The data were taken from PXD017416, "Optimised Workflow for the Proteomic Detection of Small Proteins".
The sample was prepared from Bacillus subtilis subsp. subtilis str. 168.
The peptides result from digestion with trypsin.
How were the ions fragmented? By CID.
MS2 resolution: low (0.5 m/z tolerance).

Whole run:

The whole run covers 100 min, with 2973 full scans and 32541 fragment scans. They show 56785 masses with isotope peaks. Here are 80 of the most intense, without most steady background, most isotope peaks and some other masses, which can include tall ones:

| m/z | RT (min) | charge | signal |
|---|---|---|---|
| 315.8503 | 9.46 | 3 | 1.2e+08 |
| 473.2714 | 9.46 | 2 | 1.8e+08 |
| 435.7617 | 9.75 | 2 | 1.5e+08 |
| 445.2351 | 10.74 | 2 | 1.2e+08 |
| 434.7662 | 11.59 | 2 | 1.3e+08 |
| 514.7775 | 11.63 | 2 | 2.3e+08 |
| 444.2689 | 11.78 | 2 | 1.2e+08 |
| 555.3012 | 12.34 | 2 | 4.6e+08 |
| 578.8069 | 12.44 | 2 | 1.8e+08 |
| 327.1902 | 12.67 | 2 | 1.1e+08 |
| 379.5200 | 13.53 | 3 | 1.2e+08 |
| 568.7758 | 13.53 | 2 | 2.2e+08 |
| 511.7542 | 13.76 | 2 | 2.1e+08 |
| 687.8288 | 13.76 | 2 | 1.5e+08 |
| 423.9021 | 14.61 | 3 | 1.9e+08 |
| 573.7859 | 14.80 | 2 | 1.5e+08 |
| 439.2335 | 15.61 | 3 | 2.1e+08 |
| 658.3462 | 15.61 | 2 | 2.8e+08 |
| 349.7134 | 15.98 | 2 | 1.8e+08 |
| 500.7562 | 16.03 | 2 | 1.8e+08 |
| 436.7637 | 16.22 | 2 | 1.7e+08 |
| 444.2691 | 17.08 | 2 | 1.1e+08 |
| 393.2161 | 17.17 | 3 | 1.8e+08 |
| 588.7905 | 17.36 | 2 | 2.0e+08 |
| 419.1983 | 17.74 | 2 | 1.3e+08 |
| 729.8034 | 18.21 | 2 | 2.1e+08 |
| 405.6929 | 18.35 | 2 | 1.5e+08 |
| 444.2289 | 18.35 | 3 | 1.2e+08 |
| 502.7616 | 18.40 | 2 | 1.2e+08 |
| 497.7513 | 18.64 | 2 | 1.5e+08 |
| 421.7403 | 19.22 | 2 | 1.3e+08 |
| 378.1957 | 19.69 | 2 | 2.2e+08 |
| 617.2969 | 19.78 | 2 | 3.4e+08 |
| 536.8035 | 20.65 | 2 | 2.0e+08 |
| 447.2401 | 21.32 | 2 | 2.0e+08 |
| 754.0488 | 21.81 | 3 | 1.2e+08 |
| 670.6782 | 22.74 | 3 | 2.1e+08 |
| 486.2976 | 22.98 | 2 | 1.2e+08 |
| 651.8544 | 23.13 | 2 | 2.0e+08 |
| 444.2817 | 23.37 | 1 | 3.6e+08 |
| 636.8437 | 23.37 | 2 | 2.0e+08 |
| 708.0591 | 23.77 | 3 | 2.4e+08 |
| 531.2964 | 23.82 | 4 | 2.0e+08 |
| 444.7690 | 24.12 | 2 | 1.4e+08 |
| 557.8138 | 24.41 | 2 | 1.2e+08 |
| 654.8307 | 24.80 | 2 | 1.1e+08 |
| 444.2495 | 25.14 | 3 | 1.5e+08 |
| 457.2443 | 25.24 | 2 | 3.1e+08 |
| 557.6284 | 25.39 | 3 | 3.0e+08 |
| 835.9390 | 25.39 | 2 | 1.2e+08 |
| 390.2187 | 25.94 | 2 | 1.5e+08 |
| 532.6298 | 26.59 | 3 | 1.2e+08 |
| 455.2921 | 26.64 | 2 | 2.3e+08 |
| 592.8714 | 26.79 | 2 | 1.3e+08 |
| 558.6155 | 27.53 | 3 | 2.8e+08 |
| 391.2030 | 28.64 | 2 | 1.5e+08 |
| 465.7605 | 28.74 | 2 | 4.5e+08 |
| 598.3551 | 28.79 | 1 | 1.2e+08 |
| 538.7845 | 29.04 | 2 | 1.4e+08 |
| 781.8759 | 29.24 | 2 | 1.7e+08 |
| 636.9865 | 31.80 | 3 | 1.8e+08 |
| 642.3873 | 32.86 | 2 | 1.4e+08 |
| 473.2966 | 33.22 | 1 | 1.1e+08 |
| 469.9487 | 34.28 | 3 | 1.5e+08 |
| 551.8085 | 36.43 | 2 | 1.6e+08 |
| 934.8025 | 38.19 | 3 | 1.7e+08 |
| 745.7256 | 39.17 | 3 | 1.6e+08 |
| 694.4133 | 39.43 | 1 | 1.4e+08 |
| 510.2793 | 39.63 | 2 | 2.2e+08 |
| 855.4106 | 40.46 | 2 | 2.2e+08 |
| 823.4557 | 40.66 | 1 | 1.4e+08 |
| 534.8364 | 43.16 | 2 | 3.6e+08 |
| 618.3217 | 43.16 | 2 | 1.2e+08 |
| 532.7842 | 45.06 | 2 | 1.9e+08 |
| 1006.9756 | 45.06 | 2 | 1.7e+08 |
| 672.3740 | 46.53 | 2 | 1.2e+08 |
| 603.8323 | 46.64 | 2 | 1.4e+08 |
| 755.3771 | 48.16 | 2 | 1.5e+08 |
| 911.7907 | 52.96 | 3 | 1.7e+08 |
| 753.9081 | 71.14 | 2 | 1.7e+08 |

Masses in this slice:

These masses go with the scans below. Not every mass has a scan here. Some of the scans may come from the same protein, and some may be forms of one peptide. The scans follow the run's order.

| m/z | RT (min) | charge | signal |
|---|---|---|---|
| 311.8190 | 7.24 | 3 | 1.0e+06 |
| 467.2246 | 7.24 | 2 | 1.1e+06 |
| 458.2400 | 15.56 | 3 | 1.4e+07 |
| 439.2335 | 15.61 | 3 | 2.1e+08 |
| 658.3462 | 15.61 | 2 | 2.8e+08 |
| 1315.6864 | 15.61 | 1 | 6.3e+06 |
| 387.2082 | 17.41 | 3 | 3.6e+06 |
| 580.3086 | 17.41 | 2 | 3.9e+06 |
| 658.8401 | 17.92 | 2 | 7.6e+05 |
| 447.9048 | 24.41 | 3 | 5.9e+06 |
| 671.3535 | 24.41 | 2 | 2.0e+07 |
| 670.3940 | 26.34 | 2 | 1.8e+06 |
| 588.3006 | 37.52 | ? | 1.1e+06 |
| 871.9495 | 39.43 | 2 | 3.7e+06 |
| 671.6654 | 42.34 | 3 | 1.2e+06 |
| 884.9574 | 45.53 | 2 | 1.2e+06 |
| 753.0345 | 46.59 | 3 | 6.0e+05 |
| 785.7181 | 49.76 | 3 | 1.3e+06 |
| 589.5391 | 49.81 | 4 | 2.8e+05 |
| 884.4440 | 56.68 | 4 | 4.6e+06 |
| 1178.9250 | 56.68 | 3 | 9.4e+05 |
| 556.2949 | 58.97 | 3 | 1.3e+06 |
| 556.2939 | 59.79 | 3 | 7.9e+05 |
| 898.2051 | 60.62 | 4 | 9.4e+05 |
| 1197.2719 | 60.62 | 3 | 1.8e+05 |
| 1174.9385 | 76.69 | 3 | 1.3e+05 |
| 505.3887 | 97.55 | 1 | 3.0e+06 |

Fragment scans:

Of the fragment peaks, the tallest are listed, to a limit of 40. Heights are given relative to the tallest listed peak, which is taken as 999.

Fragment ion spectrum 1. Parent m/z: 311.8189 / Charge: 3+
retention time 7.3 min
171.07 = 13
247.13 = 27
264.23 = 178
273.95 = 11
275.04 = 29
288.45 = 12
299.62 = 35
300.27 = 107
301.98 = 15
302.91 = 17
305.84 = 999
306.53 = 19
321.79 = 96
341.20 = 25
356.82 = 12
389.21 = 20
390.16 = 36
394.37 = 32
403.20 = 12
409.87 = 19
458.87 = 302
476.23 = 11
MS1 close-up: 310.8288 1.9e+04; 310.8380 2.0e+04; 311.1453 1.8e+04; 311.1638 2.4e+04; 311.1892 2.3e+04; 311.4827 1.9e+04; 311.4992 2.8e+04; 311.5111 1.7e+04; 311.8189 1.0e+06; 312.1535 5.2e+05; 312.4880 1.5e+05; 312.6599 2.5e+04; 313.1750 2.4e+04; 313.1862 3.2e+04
Putative IDs:
1) QYDSVHGK (confidence 0.99)
Peak annotations: 305.84 parent-H2O(3+); 264.23 y5(2+) or a2; 321.79 y6(2+); 390.16 b3-NH3; 275.04 b2-NH3; 341.20 y3; 389.21 b3-H2O

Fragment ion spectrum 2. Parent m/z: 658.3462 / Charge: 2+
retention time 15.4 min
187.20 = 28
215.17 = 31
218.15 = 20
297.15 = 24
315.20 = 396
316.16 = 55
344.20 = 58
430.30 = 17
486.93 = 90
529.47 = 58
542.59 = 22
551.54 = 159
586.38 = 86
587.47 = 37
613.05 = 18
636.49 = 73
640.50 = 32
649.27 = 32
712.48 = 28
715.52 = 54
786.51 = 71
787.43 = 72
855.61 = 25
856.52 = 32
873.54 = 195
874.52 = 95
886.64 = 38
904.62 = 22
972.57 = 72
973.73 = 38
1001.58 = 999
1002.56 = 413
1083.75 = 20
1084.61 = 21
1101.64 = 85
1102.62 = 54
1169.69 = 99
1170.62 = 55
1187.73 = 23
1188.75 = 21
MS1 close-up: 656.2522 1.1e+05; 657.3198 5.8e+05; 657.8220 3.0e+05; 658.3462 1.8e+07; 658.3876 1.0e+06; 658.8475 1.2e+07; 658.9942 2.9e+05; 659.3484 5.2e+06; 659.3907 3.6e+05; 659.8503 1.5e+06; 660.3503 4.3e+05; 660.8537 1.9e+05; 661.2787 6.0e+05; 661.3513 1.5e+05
Putative IDs:
1) TIEVSAERDPAK (confidence 0.99)
Peak annotations: 1001.58 b9; 1002.56 b9 M+1; 315.20 y3; 873.54 y8; 551.54 y10(2+); 1169.69 b11; 874.52 y8 M+1; 486.93 y9(2+); 586.38 y5; 1101.64 y10; 972.57 y9; 786.51 y7; 344.20 b3; 1170.62 b11 M+1; 715.52 y6; 1102.62 y10 M+1; 886.64 b8; 973.73 y9 M+1; 587.47 y5 M+1; 856.52 y8-NH3; 215.17 b2; 712.48 b7-H2O; 187.20 a2; 855.61 y8-H2O; 1084.61 y10-NH3; 1083.75 y10-H2O; 218.15 y2; 430.30 y4

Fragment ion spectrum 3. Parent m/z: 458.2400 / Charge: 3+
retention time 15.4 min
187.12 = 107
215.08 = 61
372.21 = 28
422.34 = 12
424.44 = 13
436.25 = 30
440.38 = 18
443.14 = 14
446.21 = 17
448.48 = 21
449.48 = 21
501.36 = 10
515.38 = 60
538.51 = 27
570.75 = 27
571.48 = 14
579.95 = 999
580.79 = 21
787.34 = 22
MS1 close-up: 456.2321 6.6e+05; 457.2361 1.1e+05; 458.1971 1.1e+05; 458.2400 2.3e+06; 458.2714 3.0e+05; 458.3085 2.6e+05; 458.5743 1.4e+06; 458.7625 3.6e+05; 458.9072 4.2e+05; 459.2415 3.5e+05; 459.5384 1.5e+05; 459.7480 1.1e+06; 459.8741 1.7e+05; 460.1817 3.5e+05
Putative IDs:
1) TIEVSAE(cam)RDPAK (confidence 0.15)
2) TIEVSAERDPAK(cam) (confidence 0.10)
3) TIEVSAERD(cam)PAK (confidence 0.05)
4) none of these (confidence 0.70)
Peak annotations (top candidate): 579.95 y10(2+); 187.12 a2; 215.08 b2; 515.38 y9(2+); 570.75 y10-H2O(2+); 787.34 b7

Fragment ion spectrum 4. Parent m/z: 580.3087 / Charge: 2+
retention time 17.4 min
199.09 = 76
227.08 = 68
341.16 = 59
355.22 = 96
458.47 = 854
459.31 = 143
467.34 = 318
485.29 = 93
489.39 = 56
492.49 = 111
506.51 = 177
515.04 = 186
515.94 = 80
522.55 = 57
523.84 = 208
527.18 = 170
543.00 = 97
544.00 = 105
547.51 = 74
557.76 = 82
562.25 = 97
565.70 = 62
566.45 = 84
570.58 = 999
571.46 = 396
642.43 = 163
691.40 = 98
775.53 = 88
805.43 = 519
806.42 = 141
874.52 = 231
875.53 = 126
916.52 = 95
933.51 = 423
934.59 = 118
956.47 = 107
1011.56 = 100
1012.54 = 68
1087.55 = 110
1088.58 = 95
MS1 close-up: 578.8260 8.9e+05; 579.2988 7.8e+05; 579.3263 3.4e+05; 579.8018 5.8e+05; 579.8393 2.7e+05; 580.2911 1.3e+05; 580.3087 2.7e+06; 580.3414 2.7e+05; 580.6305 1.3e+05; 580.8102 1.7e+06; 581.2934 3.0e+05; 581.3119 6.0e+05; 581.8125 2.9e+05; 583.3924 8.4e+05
Putative IDs:
1) LLQYDSVHGK (confidence 0.99)
Peak annotations: 458.47 y8-H2O(2+); 805.43 y7; 933.51 y8; 467.34 y8(2+); 523.84 y9(2+); 527.18 y5; 642.43 y6; 806.42 y7 M+1; 934.59 y8 M+1; 956.47 b8; 355.22 b3; 916.52 y8-NH3; 199.09 a2; 227.08 b2; 341.16 y3

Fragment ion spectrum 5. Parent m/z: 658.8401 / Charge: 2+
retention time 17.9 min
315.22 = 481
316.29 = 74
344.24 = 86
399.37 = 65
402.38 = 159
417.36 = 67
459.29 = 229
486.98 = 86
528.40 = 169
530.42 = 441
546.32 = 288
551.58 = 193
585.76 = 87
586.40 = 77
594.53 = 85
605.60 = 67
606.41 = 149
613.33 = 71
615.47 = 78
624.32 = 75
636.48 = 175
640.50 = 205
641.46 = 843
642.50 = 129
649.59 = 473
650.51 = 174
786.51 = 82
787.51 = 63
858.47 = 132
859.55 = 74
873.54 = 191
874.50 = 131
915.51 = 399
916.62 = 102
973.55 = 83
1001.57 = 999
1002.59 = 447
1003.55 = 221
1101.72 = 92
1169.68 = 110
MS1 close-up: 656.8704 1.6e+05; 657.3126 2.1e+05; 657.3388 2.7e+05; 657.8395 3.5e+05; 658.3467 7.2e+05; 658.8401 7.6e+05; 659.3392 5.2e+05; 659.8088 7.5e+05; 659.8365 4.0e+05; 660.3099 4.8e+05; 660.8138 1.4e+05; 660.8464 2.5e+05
Putative IDs:
1) TIEVSAERDPAK isolated at M+1 (confidence 0.45)
2) none of these (confidence 0.55)
Peak annotations: 1001.57 b9; 315.22 y3; 649.59 parent-H2O(2+); 1002.59 b9 M+1; 530.42 b5; 551.58 y10(2+); 873.54 y8; 874.50 y8 M+1; 1169.68 b11; 1101.72 y10; 486.98 y9(2+); 344.24 b3; 973.55 a9; 786.51 y7; 586.40 y5

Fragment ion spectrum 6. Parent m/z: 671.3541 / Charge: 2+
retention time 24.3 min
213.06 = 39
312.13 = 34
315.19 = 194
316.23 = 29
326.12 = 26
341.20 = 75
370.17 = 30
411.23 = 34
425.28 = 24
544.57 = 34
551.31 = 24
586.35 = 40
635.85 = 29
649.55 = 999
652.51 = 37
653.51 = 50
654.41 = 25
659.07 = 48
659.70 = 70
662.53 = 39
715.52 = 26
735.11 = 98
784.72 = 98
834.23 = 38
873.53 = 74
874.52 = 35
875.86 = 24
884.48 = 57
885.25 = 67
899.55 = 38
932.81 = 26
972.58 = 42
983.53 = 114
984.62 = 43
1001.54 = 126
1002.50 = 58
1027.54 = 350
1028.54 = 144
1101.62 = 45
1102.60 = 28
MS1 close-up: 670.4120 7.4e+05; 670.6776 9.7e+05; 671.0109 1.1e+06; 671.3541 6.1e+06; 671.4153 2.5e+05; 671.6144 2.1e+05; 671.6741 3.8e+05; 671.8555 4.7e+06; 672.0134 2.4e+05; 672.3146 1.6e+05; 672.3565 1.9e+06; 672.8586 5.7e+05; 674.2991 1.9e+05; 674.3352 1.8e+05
Against scan 2, the neutral mass is about 26.02 Da heavier. The peaks in common include scan 2's y3, y5, y6, y8, y9, y10 and y10(2+). Shifted by that mass: scan 2's b3 to 370.17, b9 to 1027.54.
Putative IDs:
1) (+26)-TIEVSAERDPAK (confidence 0.85)
2) none of these (confidence 0.15)
Peak annotations: 1027.54 b9; 315.19 y3; 1028.54 b9 M+1; 873.53 y8; 884.48 a8; 1101.62 y10; 972.58 y9; 586.35 y5; 662.53 parent-H2O(2+); 874.52 y8 M+1; 370.17 b3; 1102.60 y10 M+1; 715.52 y6; 551.31 y10(2+)

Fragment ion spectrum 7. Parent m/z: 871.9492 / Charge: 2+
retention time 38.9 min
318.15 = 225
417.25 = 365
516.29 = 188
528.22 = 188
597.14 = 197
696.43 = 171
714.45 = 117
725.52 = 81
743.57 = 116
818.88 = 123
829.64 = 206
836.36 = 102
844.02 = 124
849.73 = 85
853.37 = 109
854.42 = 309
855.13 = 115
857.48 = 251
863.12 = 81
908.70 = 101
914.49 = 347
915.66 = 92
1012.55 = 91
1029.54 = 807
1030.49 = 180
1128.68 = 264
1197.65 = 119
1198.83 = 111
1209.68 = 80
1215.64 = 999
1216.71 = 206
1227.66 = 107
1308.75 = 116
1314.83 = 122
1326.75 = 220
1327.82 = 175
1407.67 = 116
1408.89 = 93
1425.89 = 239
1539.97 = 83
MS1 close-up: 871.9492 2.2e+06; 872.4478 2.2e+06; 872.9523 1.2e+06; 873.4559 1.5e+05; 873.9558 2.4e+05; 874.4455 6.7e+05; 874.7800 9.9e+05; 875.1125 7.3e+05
Putative IDs:
1) LDAEVSVDGNNLVVNGK (confidence 0.99)
Peak annotations: 1215.64 y12; 1029.54 y10; 417.25 y4; 914.49 y9; 1128.68 y11; 857.48 y8; 1425.89 b14 or y14-H2O; 318.15 y3; 1326.75 b13; 829.64 b8; 1216.71 y12 M+1; 597.14 b6-H2O; 516.29 y5; 528.22 b5; 1030.49 y10 M+1; 1327.82 b13 M+1; 696.43 b7-H2O; 1314.83 y13; 1197.65 y12-H2O; 714.45 b7; 1308.75 b13-H2O; 743.57 y7; 1407.67 b14-H2O; 1198.83 y12-H2O M+1; 1227.66 b12; 915.66 y9 M+1; 1012.55 y10-NH3; 1539.97 b15; 725.52 y7-H2O; 863.12 parent-H2O(2+); 1209.68 b12-H2O

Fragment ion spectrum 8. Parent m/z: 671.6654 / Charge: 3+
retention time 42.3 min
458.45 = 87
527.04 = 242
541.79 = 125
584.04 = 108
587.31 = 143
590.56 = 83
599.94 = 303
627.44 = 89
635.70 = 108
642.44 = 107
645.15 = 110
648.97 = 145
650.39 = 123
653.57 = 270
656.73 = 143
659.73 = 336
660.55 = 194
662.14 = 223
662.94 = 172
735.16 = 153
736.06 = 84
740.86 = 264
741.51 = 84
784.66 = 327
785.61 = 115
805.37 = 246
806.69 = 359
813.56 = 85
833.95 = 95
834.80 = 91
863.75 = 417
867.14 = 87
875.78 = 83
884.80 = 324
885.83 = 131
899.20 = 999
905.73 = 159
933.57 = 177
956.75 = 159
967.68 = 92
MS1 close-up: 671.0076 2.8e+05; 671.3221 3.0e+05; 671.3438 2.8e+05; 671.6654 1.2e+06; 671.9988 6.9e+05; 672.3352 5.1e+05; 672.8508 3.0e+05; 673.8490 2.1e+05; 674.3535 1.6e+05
Compared with scan 4, the neutral mass is about 853.37 Da heavier. Recurring here: that scan's y6, y7 and y8.
Putative IDs:
1) TDANMLAHLLQYDSVHGK (confidence 0.99)
Peak annotations: 899.20 y16(2+); 863.75 y15(2+); 806.69 y14(2+); 599.94 y16(3+); 740.86 y13(2+); 805.37 y7; 933.57 y8; 905.73 b16(2+); 956.75 y17(2+); 648.97 y11(2+); 642.44 y6

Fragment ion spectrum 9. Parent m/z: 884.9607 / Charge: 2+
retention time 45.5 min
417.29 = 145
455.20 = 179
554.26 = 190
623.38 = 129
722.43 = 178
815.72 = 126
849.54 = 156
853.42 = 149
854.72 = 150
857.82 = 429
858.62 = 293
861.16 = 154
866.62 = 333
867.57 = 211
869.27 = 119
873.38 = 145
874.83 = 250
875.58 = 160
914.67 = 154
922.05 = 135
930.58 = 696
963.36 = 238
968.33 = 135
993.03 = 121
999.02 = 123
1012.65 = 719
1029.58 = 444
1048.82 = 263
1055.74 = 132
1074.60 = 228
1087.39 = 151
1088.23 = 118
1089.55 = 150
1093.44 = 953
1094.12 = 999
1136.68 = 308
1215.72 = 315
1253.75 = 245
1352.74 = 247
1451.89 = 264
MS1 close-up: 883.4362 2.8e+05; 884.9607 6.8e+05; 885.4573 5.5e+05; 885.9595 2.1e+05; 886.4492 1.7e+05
Against scan 7, this peptide measures about 26.02 Da heavier. Shared peaks include that scan's y4, y8, y9, y10 and y12. Moved by the same mass: scan 7's b5 to 554.26, b12 to 1253.75, b13 to 1352.74.
Putative IDs:
1) (+26)-LDAEVSVDGNNLVVNGK (confidence 0.85)
2) none of these (confidence 0.15)
Peak annotations: 1029.58 y10; 857.82 y8; 1215.72 y12; 1451.89 b14; 1352.74 b13; 1253.75 b12; 554.26 b5; 455.20 b4; 722.43 b7-H2O or y14(2+); 914.67 y9; 417.29 y4; 623.38 b6-H2O; 815.72 y16(2+)

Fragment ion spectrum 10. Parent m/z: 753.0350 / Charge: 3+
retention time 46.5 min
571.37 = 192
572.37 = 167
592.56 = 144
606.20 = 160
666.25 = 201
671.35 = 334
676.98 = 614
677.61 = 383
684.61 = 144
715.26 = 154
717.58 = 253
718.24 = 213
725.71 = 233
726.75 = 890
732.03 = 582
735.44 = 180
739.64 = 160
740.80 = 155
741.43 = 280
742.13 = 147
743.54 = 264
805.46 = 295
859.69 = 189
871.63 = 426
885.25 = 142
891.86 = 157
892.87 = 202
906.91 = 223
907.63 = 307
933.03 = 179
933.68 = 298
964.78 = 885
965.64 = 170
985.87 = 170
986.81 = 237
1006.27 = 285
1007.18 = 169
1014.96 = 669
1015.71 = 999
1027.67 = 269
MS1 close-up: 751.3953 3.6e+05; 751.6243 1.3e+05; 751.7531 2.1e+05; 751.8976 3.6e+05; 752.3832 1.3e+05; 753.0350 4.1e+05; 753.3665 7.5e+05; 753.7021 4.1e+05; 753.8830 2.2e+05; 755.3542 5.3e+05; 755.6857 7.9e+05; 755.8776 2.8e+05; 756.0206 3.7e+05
Putative IDs:
1) DLTDANM(ox)LAHLLQYDSVHGK (confidence 0.99)
Peak annotations: 726.75 b13(2+); 964.78 y17(2+); 1014.96 y18(2+); 676.98 y18(3+); 871.63 y15(2+); 805.46 y7; 1027.67 b18(2+); 906.91 y16(2+); 606.20 b11(2+); 684.61 y12(2+)

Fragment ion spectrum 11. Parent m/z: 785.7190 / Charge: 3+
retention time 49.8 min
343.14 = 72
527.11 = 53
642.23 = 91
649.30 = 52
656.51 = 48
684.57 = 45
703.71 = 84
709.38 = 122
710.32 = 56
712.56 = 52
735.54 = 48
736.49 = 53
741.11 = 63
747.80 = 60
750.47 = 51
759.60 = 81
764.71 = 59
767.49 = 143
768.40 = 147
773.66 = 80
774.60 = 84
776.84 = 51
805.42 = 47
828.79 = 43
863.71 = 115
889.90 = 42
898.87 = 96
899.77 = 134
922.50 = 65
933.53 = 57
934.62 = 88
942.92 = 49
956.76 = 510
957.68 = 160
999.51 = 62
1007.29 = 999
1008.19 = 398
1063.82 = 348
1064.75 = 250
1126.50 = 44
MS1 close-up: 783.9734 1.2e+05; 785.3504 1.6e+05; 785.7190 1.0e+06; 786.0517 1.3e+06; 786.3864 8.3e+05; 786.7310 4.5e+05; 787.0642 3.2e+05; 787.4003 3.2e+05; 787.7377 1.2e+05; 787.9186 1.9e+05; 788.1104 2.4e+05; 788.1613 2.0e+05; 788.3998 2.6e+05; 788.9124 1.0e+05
Compared with scan 8, this peptide measures about 342.16 Da heavier. Recurring here: that scan's y6, y7, y8, y13(2+), y15(2+), y16(2+) and y17(2+).
Putative IDs:
1) NDLTDANMLAHLLQYDSVHGK (confidence 0.99)
Peak annotations: 1007.29 y18(2+); 956.76 y17(2+); 1063.82 y19(2+); 709.38 y19(3+); 863.71 y15(2+); 898.87 y16(2+); 642.23 y6; 343.14 b3; 741.11 y13(2+); 747.80 y20(3+); 933.53 y8; 527.11 y5; 805.42 y7; 684.57 y12(2+); 889.90 y16-H2O(2+)

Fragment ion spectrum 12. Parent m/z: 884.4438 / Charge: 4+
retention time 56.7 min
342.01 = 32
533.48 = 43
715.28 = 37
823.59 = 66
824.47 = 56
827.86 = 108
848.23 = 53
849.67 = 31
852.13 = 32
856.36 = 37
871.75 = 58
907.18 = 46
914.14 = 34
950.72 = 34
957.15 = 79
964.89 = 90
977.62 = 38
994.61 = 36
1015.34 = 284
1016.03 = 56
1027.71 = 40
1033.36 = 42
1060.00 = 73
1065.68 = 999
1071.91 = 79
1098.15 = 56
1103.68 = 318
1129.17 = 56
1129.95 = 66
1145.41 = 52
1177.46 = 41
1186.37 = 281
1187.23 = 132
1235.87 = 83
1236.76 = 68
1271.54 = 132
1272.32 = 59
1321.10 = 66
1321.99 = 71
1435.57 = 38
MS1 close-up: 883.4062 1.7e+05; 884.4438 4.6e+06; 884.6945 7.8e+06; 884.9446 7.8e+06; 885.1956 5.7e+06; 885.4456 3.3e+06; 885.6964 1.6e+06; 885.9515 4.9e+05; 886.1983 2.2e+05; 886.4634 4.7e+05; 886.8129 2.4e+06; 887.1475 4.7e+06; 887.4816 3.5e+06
Against scan 10, this peptide measures about 1277.66 Da heavier. The peaks in common include that scan's y16(2+), y17(2+) and y18(2+).
Putative IDs:
1) LNNPEVEVVAVNDLTDANM(ox)LAHLLQYDSVHGK (confidence 0.90)
Peak annotations: 1065.68 b10; 1103.68 y30(3+); 1015.34 y18(2+); 1186.37 y21(2+); 1271.54 y23(2+); 964.89 y17(2+); 1235.87 y22(2+); 1129.17 y20(2+); 907.18 y16(2+); 977.62 b9-NH3; 994.61 b9; 342.01 b3

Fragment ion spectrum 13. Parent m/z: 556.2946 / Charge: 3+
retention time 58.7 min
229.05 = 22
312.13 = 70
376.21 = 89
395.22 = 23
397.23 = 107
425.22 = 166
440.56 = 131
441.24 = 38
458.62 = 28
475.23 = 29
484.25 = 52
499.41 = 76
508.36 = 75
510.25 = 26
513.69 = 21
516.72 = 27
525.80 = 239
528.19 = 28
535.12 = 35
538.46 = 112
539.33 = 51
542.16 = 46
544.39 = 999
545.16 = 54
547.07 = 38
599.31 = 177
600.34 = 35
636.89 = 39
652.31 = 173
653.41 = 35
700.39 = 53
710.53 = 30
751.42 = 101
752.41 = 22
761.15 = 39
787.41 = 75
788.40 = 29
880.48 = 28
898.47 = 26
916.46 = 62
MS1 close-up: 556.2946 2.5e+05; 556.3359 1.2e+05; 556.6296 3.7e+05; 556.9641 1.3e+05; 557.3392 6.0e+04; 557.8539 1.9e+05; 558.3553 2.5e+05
Putative IDs:
1) (+26)-QGVEIVVESTGFFTK (confidence 0.75)
2) none of these (confidence 0.25)
Peak annotations: 525.80 b10-H2O(2+); 599.31 y5; 652.31 b6; 440.56 b8(2+); 751.42 b7; 376.21 b7(2+); 508.36 y9(2+); 787.41 y7; 916.46 y8; 700.39 y6; 484.25 b9(2+); 636.89 b12(2+); 653.41 b6 M+1; 600.34 y5 M+1; 710.53 b13(2+); 475.23 b9-H2O(2+); 788.40 y7 M+1; 880.48 b8; 898.47 y8-H2O; 395.22 y3; 752.41 b7 M+1

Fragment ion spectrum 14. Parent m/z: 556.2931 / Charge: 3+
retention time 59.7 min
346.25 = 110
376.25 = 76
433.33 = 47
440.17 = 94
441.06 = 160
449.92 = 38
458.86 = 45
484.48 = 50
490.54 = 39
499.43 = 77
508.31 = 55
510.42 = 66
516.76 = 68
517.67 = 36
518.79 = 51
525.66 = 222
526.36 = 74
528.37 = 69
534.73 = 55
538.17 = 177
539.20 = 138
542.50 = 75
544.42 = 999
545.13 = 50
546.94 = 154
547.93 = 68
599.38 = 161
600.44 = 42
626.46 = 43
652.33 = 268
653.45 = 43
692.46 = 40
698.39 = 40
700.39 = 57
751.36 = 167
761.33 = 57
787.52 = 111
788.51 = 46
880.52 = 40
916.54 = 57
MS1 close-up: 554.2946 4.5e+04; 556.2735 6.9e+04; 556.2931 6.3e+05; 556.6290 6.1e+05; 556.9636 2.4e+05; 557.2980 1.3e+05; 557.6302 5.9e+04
Putative IDs:
1) (+26)-QGVEIVVESTGFFTK (confidence 0.85)
2) none of these (confidence 0.15)
Peak annotations: 652.33 b6; 751.36 b7; 599.38 y5; 441.06 b8(2+); 787.52 y7; 440.17 b4; 542.50 y4; 916.54 y8; 700.39 y6; 508.31 y9(2+); 484.48 b9(2+); 788.51 y7 M+1; 458.86 y8(2+); 653.45 b6 M+1; 600.44 y5 M+1; 880.52 b8

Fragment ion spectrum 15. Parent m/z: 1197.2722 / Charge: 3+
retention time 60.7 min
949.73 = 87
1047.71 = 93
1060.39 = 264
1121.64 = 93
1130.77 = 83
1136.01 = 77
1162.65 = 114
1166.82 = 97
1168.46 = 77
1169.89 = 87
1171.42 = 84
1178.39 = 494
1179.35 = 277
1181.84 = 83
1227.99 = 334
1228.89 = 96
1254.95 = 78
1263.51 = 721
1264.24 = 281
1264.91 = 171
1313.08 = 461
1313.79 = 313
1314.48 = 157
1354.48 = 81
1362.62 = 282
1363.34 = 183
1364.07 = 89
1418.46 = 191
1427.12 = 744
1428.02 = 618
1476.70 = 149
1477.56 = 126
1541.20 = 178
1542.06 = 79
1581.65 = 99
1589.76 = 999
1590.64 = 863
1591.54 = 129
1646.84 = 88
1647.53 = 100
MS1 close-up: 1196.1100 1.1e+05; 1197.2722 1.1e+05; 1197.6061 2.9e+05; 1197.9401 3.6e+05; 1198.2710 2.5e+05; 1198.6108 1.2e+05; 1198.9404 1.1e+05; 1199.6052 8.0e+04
Putative IDs:
1) ALNNPEVEVVAVNDLTDANMLAHLLQYDSVHGK (confidence 0.90)
Peak annotations: 1589.76 y29(2+); 1427.12 y26(2+); 1263.51 y23(2+); 1178.39 y21(2+); 1313.08 y24(2+); 1227.99 y22(2+); 1362.62 y25(2+); 1541.20 y28(2+); 1476.70 y27(2+); 1254.95 y23-NH3(2+); 1136.01 y31(3+)

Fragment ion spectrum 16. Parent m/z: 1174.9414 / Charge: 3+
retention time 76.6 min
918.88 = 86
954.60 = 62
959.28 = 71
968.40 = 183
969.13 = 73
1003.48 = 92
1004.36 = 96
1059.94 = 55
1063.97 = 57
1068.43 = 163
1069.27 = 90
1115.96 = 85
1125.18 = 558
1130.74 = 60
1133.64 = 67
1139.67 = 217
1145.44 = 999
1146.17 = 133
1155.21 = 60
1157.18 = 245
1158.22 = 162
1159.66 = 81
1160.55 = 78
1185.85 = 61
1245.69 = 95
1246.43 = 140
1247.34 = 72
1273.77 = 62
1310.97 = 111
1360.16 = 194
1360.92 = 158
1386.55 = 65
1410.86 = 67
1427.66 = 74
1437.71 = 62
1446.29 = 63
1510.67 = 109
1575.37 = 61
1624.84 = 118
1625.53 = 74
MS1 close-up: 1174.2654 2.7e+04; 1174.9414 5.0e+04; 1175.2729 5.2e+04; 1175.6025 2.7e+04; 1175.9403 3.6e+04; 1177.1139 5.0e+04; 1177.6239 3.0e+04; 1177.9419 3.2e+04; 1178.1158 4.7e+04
Putative IDs:
1) LN(deam)GGAMRVPTPNVSLVDLVAELDKEVTAEEVNAA (confidence 0.55)
2) LNGGAMRVPTPN(deam)VSLVDLVAELDKEVTAEEVNAA (confidence 0.10)
3) none of these (confidence 0.35)
Peak annotations (top candidate): 1145.44 b33(3+); 1360.16 b26(2+); 968.40 b19(2+); 1068.43 b21(2+); 1246.43 b24(2+); 1624.84 b31(2+); 1310.97 b25(2+); 1510.67 b29(2+); 1003.48 b20(2+); 918.88 b18(2+); 1410.86 b27(2+); 1446.29 b28(2+); 1575.37 b30(2+)

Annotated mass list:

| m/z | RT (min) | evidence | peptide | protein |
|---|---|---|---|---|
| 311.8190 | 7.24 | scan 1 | QYDSVHGK | gapA |
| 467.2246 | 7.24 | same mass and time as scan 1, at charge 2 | QYDSVHGK | gapA |
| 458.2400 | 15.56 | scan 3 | TIEVSAE(cam)RDPAK (only a guess) | gapA, if the peptide is right |
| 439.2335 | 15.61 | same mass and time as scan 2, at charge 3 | TIEVSAERDPAK | gapA |
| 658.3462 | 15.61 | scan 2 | TIEVSAERDPAK | gapA |
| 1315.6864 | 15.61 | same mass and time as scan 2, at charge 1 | TIEVSAERDPAK | gapA |
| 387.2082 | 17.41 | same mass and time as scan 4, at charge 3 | LLQYDSVHGK | gapA |
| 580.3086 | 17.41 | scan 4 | LLQYDSVHGK | gapA |
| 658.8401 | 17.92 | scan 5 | TIEVSAERDPAK isolated at M+1 (only a guess) | gapA, if the peptide is right |
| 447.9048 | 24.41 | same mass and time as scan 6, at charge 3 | (+26)-TIEVSAERDPAK | gapA |
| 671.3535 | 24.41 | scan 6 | (+26)-TIEVSAERDPAK | gapA |
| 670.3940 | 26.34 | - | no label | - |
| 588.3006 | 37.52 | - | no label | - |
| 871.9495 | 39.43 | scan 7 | LDAEVSVDGNNLVVNGK | gapA |
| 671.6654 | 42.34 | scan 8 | TDANMLAHLLQYDSVHGK | gapA |
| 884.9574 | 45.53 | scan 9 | (+26)-LDAEVSVDGNNLVVNGK | gapA |
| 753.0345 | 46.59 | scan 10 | DLTDANM(ox)LAHLLQYDSVHGK | gapA |
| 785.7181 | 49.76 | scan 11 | NDLTDANMLAHLLQYDSVHGK | gapA |
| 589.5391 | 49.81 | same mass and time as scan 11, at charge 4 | NDLTDANMLAHLLQYDSVHGK | gapA |
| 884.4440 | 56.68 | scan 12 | LNNPEVEVVAVNDLTDANM(ox)LAHLLQYDSVHGK | gapA |
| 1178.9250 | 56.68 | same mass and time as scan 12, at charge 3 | LNNPEVEVVAVNDLTDANM(ox)LAHLLQYDSVHGK | gapA |
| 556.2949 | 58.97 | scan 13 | (+26)-QGVEIVVESTGFFTK (uncertain) | gapA, if the peptide is right |
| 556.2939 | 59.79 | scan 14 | (+26)-QGVEIVVESTGFFTK | gapA |
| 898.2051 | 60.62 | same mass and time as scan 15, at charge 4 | ALNNPEVEVVAVNDLTDANMLAHLLQYDSVHGK | gapA |
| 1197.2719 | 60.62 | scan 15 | ALNNPEVEVVAVNDLTDANMLAHLLQYDSVHGK | gapA |
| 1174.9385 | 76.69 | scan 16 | LN(deam)GGAMRVPTPNVSLVDLVAELDKEVTAEEVNAA (uncertain) | a variant or close relative of gapA, if the peptide is right |
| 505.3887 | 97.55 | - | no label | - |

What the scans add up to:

- Scans 1, 2, 4, 6, 7, 8, 9, 10, 11, 12, 14 and 15: 10 peptides of Glyceraldehyde-3-phosphate dehydrogenase 1 (gapA, P09124). These scans cover residues 21-82 and 88-102 of its 335 residues. Scans 3, 5, 13 and 16 may belong here too.